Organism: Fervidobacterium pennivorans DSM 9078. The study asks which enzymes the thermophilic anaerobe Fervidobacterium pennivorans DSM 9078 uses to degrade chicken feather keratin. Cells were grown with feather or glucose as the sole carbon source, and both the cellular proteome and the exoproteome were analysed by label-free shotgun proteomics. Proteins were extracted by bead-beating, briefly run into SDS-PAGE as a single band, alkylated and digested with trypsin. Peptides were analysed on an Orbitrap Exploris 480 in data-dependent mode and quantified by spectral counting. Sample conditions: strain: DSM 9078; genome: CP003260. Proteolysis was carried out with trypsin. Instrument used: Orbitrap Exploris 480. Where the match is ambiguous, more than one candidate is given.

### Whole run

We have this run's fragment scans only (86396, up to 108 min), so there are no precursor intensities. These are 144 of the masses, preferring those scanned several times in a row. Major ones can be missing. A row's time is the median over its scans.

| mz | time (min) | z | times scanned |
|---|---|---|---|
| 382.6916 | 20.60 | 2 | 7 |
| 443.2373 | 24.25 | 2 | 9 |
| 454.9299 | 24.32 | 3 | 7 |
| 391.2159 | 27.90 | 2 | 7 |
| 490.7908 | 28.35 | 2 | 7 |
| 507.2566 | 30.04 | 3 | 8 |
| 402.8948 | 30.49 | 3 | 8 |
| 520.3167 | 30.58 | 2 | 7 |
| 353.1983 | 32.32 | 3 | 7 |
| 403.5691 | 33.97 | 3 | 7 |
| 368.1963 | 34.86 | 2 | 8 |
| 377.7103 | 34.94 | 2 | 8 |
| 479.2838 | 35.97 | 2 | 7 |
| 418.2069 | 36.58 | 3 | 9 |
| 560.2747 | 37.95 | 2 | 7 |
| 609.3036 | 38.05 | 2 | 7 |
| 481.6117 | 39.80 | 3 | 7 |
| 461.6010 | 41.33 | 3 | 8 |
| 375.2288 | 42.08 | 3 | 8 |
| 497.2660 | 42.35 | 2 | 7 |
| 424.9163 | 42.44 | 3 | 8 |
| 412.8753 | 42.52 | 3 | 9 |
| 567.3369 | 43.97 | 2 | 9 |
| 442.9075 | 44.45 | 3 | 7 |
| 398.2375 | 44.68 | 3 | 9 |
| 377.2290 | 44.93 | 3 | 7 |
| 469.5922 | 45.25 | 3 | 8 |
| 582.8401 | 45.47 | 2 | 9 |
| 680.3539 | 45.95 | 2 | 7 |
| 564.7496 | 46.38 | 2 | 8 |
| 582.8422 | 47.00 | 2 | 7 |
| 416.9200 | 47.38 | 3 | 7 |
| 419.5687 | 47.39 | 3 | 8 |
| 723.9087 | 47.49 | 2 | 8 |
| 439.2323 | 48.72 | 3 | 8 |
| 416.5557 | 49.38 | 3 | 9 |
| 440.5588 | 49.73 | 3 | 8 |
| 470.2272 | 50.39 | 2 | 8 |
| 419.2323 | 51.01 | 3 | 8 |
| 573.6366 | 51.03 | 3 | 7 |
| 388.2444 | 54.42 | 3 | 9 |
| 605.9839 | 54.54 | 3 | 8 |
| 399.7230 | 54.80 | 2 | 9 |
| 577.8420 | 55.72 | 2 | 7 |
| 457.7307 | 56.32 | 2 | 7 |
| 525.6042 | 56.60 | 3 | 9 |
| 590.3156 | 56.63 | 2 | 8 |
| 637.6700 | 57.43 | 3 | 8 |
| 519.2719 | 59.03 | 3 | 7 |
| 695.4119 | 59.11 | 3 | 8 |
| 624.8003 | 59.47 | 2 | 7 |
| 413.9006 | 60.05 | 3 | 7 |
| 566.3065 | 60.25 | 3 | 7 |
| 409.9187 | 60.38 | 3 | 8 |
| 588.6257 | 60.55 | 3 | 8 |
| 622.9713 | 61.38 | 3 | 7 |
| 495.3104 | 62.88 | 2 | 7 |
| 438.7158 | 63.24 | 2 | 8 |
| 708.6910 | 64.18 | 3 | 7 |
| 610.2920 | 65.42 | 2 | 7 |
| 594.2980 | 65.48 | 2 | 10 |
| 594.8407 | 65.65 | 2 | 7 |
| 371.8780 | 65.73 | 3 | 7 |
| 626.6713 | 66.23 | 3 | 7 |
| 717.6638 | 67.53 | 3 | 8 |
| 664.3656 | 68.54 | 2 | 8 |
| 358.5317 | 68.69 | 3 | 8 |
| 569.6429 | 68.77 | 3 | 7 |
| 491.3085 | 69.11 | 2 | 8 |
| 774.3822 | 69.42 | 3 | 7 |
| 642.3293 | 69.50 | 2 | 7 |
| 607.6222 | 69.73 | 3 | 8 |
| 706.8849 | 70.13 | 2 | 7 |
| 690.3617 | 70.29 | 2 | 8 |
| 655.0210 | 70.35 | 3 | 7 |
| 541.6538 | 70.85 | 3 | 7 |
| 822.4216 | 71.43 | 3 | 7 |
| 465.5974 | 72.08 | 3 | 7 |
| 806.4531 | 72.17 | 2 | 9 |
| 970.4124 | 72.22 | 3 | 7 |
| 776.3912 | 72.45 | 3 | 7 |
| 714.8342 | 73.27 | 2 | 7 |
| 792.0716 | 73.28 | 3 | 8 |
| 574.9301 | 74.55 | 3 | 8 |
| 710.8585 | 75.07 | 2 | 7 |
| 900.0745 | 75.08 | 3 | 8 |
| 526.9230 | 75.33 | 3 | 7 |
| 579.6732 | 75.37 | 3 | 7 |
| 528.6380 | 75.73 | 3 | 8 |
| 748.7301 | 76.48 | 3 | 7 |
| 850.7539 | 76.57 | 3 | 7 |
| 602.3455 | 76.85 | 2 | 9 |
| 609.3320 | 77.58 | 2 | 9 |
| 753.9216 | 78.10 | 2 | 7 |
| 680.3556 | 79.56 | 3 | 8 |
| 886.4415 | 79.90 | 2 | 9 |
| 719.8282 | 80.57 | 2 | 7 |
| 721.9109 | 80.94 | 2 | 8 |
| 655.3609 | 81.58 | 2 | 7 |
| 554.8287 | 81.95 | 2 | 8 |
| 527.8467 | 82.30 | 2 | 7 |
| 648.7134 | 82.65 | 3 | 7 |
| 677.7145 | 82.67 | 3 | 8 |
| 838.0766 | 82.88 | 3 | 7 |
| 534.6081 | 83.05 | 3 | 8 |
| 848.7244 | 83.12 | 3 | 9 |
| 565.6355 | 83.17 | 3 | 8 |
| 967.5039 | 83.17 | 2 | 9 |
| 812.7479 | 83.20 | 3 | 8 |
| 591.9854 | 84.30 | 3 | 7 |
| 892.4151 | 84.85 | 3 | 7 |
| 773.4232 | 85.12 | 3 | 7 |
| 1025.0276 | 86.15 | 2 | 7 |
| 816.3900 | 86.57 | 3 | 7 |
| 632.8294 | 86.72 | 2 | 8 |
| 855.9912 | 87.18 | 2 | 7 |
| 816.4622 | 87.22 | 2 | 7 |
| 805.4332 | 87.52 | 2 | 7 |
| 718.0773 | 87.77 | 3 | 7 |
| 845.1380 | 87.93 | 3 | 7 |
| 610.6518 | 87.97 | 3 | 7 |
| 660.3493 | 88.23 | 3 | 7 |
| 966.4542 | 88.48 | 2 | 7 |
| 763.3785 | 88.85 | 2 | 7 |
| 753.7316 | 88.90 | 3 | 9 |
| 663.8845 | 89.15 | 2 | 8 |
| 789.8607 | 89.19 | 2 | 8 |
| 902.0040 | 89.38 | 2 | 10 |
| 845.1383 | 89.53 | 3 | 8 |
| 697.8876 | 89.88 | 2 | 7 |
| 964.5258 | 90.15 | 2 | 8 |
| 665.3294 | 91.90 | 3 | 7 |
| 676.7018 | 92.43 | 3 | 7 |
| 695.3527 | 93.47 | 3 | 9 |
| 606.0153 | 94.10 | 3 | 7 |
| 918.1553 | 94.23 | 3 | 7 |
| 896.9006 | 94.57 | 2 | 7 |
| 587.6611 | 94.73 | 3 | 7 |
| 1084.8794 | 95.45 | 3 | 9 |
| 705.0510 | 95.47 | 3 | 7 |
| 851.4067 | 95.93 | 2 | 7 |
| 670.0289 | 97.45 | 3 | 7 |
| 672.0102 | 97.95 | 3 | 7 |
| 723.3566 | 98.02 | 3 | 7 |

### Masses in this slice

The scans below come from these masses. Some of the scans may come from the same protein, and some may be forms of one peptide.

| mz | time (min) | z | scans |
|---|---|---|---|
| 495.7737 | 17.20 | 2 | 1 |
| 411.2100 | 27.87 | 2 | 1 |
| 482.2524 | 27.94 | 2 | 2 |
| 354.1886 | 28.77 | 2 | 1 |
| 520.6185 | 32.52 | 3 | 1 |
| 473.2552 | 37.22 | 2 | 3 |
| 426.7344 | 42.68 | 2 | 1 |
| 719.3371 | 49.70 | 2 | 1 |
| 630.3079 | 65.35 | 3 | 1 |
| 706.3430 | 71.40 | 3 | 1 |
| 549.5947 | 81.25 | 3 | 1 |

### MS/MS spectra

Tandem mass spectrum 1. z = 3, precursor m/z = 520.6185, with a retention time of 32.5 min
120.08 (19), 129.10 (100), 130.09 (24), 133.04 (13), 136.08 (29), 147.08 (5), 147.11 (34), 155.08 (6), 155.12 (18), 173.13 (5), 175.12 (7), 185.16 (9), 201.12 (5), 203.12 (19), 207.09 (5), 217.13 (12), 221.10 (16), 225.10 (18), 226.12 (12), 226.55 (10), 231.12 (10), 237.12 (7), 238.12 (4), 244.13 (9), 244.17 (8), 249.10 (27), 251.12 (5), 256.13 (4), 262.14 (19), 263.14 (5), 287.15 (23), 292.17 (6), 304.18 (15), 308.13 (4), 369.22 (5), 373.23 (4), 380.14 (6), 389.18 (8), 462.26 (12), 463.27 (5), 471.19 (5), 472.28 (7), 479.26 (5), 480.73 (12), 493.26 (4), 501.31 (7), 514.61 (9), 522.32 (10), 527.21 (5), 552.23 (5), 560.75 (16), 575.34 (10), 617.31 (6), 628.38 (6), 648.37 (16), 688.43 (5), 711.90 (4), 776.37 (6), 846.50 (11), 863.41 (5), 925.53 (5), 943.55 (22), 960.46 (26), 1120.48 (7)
Rank 1: HSTYKPGTIISIDK, probability 99%
Protein: Methionyl-tRNA formyltransferase (fmt, H9UD23)
Annotated peaks: 129.10 [y1-H2O], 130.09 [y1-NH3], 136.08 [imm(Y)], 147.11 [y1], 207.09 [b2-H2O], 225.10 [b2], 238.12 [internal-PGT-H2O], 244.13 [y2-H2O], 256.13 [internal-PGT], 262.14 [y2], 308.13 [b3-H2O], 369.22 [internal-PGTI], 462.26 [y4], 463.27 [y9-H2O^2+], 493.26 [b9^2+], 514.61 [parent-H2O^3+], 575.34 [y5], 617.31 [b5], 688.43 [y6], 711.90 [y13^2+], 846.50 [y8], 925.53 [y9-H2O], 943.55 [y9]
Probably co-isolated: VMLVC[+57.0215]PSC[+57.0215]DKPTR, 3+, precursor 521.59. Ions: 175.12 [y1], 231.12 [b2], 501.31 [y4], 776.37 [y6], 863.41 [y7], 960.46 [y8]

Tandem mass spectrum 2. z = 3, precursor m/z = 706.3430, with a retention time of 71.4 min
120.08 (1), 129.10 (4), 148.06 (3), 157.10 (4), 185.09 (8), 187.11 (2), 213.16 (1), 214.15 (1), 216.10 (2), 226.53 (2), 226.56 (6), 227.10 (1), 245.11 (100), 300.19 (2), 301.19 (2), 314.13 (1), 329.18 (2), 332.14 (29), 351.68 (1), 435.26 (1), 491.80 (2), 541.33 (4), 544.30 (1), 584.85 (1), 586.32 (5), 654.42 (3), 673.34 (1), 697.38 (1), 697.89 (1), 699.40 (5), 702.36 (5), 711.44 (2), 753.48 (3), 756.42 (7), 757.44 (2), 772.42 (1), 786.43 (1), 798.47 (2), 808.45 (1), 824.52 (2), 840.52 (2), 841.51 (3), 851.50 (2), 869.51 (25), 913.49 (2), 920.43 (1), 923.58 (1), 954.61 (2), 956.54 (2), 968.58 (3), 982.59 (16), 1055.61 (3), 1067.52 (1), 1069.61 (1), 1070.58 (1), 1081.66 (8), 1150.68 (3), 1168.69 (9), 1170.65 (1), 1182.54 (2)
Rank 1: IDKNDLHVDFSMPAEMVR, probability 60%
Protein: Methionyl-tRNA formyltransferase (fmt, H9UD23), if the peptide is right
Annotated peaks: 120.08 [imm(F)], 351.68 [y6^2+], 702.36 [y6], 920.43 [y8], 1067.52 [y9], 1182.54 [y10]

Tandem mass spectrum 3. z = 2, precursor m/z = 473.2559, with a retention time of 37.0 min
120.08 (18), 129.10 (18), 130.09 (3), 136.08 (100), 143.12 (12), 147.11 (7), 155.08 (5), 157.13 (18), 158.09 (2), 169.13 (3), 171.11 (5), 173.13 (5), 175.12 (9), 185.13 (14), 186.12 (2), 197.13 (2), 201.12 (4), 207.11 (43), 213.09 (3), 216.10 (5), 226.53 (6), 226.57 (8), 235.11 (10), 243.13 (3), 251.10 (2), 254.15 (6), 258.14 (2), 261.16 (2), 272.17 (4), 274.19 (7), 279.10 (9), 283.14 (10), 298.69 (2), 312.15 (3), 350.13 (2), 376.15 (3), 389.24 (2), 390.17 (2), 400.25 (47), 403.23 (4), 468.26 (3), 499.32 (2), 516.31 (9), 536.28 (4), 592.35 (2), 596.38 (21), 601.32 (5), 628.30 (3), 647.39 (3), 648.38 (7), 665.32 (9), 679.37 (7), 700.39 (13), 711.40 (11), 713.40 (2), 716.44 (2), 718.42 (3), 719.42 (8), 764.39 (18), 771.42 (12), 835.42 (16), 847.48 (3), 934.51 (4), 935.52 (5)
Rank 1: AYDPVPGVK, probability 99%
Protein: Methionyl-tRNA formyltransferase (fmt, H9UD23)
Annotated peaks: 129.10 [y1-H2O], 130.09 [y1-NH3], 136.08 [imm(Y)], 147.11 [y1], 155.08 [internal-PG], 169.13 [internal-PV-CO], 197.13 [internal-PV], 207.11 [a2], 213.09 [internal-DP], 235.11 [b2], 251.10 [internal-YD-CO], 254.15 [internal-VPG], 279.10 [internal-YD], 298.69 [y6^2+], 350.13 [b3], 376.15 [internal-YDP], 400.25 [y4], 499.32 [y5], 596.38 [y6], 711.40 [y7]

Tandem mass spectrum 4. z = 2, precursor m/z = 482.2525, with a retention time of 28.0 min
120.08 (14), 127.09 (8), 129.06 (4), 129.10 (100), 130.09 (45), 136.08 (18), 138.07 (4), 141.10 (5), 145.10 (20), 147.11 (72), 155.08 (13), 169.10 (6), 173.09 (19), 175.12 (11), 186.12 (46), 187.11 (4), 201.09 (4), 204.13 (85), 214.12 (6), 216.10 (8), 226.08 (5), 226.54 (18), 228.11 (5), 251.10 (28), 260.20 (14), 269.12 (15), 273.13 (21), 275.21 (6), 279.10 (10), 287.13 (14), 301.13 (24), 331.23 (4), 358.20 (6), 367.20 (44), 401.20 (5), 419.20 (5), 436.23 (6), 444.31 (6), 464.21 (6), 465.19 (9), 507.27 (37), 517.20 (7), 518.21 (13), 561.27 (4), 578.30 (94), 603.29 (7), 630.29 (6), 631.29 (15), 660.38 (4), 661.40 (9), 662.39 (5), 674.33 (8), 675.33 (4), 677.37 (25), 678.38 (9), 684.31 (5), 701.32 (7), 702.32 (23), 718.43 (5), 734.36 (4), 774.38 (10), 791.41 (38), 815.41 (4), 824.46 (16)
Rank 1: ATNVAANFR, probability 99%
Protein: Prepilin-type N-terminal cleavage/methylation domain-containing protein (Ferpe_1609, H9UDS5)
Annotated peaks: 120.08 [imm(F)], 145.10 [a2], 155.08 [b2-H2O], 173.09 [b2], 175.12 [y1], 269.12 [b3-H2O], 287.13 [b3], 419.20 [y3-NH3], 436.23 [y3], 507.27 [y4], 561.27 [y5-NH3], 578.30 [y5], 677.37 [y6], 774.38 [y7-NH3], 791.41 [y7]
Probably co-isolated: HYTDLALK, 2+, precursor 480.76. Ions: 147.11 [y1], 260.20 [y2], 301.13 [b2], 331.23 [y3], 444.31 [y4], 517.20 [b4], 630.29 [b5], 701.32 [b6]

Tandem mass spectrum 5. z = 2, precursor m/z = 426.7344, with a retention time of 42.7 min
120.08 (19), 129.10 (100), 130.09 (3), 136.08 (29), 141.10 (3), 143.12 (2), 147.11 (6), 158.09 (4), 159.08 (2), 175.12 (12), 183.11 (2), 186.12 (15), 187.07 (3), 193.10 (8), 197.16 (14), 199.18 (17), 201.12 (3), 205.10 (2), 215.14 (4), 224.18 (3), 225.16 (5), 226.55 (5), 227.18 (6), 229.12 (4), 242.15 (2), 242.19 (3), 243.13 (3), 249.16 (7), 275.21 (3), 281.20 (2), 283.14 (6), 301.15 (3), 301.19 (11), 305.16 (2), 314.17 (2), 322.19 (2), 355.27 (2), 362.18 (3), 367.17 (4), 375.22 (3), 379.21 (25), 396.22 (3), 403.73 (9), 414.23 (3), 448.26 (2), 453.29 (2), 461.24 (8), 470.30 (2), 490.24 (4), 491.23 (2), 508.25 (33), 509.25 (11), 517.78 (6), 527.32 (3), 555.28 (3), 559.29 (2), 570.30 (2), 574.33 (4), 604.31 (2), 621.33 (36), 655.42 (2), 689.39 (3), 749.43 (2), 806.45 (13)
Rank 1: YIQFPGK, probability 90%
Protein: Methionyl-tRNA formyltransferase (fmt, H9UD23)
Annotated peaks: 120.08 [imm(F)], 129.10 [y1-H2O], 130.09 [y1-NH3], 136.08 [imm(Y)], 147.11 [y1], 186.12 [y2-H2O], 249.16 [a2], 301.19 [y3], 448.26 [y4], 559.29 [y5-NH3], 689.39 [y6]
Probably co-isolated: KLLDGKLEGFR, 3+, precursor 425.92. Ions: 175.12 [y1], 242.19 [b2], 322.19 [y2], 379.21 [y3], 470.30 [b4], 508.25 [y4], 527.32 [b5], 621.33 [y5], 749.43 [y6], 806.45 [y7]

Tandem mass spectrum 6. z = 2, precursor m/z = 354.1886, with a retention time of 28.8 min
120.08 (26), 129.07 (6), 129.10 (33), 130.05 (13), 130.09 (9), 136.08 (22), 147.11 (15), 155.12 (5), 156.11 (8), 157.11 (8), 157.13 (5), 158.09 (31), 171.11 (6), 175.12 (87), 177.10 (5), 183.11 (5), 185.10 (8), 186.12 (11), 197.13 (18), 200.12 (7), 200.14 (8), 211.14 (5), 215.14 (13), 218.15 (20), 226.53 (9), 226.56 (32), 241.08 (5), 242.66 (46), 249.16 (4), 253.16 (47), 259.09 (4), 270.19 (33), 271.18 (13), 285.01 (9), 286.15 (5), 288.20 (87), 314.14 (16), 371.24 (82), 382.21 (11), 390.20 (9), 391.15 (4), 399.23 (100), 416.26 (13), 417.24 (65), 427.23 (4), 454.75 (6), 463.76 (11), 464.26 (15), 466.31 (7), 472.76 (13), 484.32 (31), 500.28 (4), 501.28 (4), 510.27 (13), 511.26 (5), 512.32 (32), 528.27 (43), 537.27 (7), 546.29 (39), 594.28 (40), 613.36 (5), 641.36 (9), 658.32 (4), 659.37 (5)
Rank 1: IGFGDAK, probability 90%
Protein: Methionyl-tRNA formyltransferase (fmt, H9UD23)
Annotated peaks: 120.08 [imm(F)], 129.10 [y1-H2O], 130.09 [y1-NH3], 147.11 [y1], 171.11 [b2], 200.14 [y2-H2O], 218.15 [y2], 390.20 [y4], 537.27 [y5], 594.28 [y6]

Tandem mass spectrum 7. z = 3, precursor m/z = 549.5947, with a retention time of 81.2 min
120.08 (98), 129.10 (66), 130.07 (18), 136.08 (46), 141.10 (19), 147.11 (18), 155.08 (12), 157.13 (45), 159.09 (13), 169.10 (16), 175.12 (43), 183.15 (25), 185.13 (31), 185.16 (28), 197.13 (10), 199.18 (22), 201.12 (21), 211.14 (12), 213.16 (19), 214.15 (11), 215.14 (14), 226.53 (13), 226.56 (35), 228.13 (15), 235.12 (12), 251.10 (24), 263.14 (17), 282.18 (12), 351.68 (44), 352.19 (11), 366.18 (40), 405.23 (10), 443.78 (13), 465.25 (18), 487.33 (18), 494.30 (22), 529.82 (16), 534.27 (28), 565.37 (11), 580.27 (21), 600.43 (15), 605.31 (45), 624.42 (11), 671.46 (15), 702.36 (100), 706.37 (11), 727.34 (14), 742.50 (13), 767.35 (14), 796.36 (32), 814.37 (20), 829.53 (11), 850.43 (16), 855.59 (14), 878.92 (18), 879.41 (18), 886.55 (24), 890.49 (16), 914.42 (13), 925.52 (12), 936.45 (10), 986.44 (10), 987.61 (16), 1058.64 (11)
Rank 1: DLHVDFSMPAEMVR, probability 99%
Protein: Methionyl-tRNA formyltransferase (fmt, H9UD23)
Annotated peaks: 120.08 [imm(F)], 175.12 [y1], 201.12 [a2], 351.68 [y6^2+], 366.18 [b3], 405.23 [y3], 465.25 [b4], 534.27 [y4], 580.27 [b5], 605.31 [y5], 702.36 [y6], 727.34 [b6], 796.36 [b7-H2O], 814.37 [b7]

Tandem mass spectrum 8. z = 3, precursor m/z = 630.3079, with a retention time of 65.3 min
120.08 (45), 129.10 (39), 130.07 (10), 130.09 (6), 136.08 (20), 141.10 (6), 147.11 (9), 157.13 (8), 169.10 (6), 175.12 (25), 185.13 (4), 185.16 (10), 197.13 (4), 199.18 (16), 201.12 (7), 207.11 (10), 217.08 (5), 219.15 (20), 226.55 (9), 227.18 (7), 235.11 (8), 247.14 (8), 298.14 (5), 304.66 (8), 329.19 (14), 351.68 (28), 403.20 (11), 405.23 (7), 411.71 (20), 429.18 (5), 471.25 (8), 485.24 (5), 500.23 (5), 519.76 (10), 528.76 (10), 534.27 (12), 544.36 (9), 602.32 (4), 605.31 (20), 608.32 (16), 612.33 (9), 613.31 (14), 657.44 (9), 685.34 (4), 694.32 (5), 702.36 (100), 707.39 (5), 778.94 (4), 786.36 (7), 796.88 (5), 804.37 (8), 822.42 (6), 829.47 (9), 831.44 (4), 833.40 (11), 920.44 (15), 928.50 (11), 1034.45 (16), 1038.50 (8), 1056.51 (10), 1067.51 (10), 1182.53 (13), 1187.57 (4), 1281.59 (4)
Relative to scan 7, this peptide measures about 242.14 Da heavier. Recurring here: scan 7's y1, y3, y4, y5, y6 and y6^2+. Shifted by that mass: scan 7's b3 to 608.32 (b5 here), b4 to 707.39 (b6 here), b5 to 822.42 (b7 here), b7 to 1056.51 (b9 here).
Rank 1: KNDLHVDFSMPAEMVR, probability 99%
Protein: Methionyl-tRNA formyltransferase (fmt, H9UD23)
Annotated peaks: 120.08 [imm(F)], 141.10 [internal-PA-CO], 169.10 [internal-PA], 175.12 [y1], 207.11 [internal-FS-CO], 235.11 [internal-FS], 298.14 [internal-PAE], 304.66 [b5^2+], 351.68 [y6^2+], 403.20 [b7-NH3^2+], 405.23 [y3], 411.71 [b7^2+], 429.18 [internal-MPAE], 471.25 [b4], 485.24 [b8^2+], 519.76 [b9-H2O^2+], 528.76 [b9^2+], 534.27 [y4], 605.31 [y5], 608.32 [b5], 685.34 [y6-NH3], 702.36 [y6], 707.39 [b6], 822.42 [b7], 833.40 [y7], 920.44 [y8], 1038.50 [b9-H2O], 1056.51 [b9], 1067.51 [y9], 1182.53 [y10], 1187.57 [b10], 1281.59 [y11]

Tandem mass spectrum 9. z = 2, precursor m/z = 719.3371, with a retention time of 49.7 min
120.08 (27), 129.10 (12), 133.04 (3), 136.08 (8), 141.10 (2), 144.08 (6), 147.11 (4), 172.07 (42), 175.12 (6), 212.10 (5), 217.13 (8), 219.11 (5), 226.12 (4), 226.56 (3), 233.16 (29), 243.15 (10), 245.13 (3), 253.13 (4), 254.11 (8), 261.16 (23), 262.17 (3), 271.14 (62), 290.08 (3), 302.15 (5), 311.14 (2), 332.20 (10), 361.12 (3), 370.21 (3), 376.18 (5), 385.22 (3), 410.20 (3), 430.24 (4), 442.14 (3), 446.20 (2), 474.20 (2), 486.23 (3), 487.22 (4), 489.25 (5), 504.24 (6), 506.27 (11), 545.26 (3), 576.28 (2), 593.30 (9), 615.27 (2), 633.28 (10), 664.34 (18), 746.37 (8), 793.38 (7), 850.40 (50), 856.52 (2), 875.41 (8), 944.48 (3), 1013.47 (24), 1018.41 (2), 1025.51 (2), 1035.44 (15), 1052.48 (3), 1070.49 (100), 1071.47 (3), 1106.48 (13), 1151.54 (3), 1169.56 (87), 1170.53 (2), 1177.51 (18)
Rank 1: LFAAC[+57.0215]EIEQNDK, probability 99%
Protein: Methionyl-tRNA formyltransferase (fmt, H9UD23)
Annotated peaks: 120.08 [imm(F)], 129.10 [y1-H2O], 133.04 [imm(C(cam))], 147.11 [y1], 233.16 [a2], 261.16 [b2], 332.20 [b3], 361.12 [internal-AC[+57.0215]E], 376.18 [y3], 385.22 [b4-H2O], 474.20 [internal-AC[+57.0215]EI], 486.23 [y4-H2O], 487.22 [y4-NH3], 504.24 [y4], 615.27 [y5-H2O], 633.28 [y5], 746.37 [y6], 875.41 [y7], 1018.41 [y8-NH3], 1035.44 [y8], 1106.48 [y9], 1177.51 [y10]

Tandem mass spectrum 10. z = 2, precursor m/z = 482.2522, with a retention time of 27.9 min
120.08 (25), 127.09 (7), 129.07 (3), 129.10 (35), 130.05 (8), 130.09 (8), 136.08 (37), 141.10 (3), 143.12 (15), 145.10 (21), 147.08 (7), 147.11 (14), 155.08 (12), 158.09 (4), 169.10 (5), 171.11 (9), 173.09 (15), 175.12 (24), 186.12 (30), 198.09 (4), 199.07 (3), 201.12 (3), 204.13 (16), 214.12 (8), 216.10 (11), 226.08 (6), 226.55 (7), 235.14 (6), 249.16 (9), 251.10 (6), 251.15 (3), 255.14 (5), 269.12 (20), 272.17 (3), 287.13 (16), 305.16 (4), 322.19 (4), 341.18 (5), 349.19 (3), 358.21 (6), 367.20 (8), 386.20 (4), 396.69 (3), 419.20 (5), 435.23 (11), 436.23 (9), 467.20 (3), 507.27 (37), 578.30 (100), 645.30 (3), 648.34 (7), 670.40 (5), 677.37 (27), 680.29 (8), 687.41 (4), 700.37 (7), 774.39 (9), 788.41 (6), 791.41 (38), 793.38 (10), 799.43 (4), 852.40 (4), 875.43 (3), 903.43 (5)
Same precursor as scan 4 and at about the same time. Shared peaks include scan 4's b2, b3, y1, y3, y4, y5, y6 and y7.
Rank 1: ATNVAANFR, probability 99%
Protein: Prepilin-type N-terminal cleavage/methylation domain-containing protein (Ferpe_1609, H9UDS5)
Annotated peaks: 120.08 [imm(F)], 143.12 [internal-VA-CO], 145.10 [a2], 155.08 [b2-H2O], 158.09 [y1-NH3], 171.11 [internal-VA], 173.09 [b2], 175.12 [y1], 186.12 [internal-NV-CO], 198.09 [internal-TN-H2O], 214.12 [internal-NV], 216.10 [internal-TN], 269.12 [b3-H2O], 287.13 [b3], 305.16 [y2-NH3], 322.19 [y2], 386.20 [b4], 419.20 [y3-NH3], 436.23 [y3], 507.27 [y4], 578.30 [y5], 677.37 [y6], 774.39 [y7-NH3], 791.41 [y7], 875.43 [y8-NH3]

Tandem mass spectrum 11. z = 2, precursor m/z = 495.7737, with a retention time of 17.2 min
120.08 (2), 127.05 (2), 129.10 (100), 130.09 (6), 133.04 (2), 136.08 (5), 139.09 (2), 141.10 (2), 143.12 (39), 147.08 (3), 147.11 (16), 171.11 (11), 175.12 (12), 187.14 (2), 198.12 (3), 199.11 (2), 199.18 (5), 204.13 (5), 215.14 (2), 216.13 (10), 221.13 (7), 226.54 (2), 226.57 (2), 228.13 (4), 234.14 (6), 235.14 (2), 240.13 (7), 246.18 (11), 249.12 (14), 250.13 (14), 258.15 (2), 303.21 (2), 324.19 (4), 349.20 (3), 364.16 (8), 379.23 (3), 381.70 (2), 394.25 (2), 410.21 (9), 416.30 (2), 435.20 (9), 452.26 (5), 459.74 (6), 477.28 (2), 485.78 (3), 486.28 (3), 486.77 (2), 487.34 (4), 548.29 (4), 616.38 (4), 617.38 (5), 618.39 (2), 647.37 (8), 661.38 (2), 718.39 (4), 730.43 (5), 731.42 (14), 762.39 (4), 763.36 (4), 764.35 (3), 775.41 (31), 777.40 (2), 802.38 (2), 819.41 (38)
Rank 1: SKGGLIAC[+57.0215]GK, probability 99%
Protein: Methionyl-tRNA formyltransferase (fmt, H9UD23)
Annotated peaks: 129.10 [y1-H2O], 130.09 [y1-NH3], 133.04 [imm(C(cam))], 147.11 [y1], 198.12 [b2-H2O], 199.11 [b2-NH3], 204.13 [y2], 216.13 [b2], 228.13 [internal-GGL], 364.16 [y3], 435.20 [y4], 452.26 [y9^2+], 486.77 [parent-H2O^2+], 548.29 [y5], 718.39 [y7], 775.41 [y8]

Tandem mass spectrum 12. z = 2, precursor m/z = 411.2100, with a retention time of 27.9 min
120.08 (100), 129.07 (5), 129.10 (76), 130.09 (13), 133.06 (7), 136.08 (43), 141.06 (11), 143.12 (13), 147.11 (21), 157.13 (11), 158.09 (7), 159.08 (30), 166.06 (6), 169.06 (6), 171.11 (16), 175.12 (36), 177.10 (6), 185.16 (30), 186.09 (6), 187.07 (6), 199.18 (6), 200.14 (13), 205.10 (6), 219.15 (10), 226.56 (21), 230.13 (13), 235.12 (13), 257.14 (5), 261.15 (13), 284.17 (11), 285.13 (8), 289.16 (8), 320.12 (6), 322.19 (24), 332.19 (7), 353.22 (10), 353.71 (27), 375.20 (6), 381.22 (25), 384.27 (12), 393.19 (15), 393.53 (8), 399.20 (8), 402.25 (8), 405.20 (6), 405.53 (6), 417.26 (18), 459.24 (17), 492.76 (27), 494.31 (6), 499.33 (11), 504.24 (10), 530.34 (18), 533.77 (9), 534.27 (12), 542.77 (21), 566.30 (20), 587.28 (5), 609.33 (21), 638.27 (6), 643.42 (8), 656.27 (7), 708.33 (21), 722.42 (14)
Against scan 6, this peptide measures about 114.04 Da heavier. The peaks in common include that scan's b2. Moved by the same mass: scan 6's y1 to 261.15 (y2 here), y2 to 332.19 (y3 here), y4 to 504.24 (y5 here), y6 to 708.33 (y7 here).
Rank 1: IGFGDAKN, probability 90%
Protein: Methionyl-tRNA formyltransferase (fmt, H9UD23)
Annotated peaks: 120.08 [imm(F)], 133.06 [y1], 143.12 [a2], 171.11 [b2], 261.15 [y2], 332.19 [y3], 375.20 [b4], 504.24 [y5], 708.33 [y7]

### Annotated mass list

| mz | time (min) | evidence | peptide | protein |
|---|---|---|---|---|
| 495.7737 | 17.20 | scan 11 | SKGGLIAC[+57.0215]GK | fmt |
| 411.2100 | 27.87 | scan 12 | IGFGDAKN | fmt |
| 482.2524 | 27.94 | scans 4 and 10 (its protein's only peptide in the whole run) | ATNVAANFR | Prepilin-type N-terminal cleavage/methylation domain-containing protein (H9UDS5) (rests on one peptide) |
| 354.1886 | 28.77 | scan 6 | IGFGDAK | fmt |
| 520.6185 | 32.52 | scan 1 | HSTYKPGTIISIDK | fmt |
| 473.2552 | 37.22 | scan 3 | AYDPVPGVK | fmt |
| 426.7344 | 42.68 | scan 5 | YIQFPGK | fmt |
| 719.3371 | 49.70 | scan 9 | LFAAC[+57.0215]EIEQNDK | fmt |
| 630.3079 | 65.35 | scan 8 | KNDLHVDFSMPAEMVR | fmt |
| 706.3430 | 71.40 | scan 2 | IDKNDLHVDFSMPAEMVR (uncertain) | fmt, if the peptide is right |
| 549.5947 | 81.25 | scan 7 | DLHVDFSMPAEMVR | fmt |

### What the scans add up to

- Scans 1, 3, 5, 6, 7, 8, 9, 11 and 12: 9 peptides of Methionyl-tRNA formyltransferase (fmt, H9UD23). These scans cover residues 209-224, 229-237, 247-282, 289-295 and 298-305 of its 319 residues. Scan 2 may belong here too.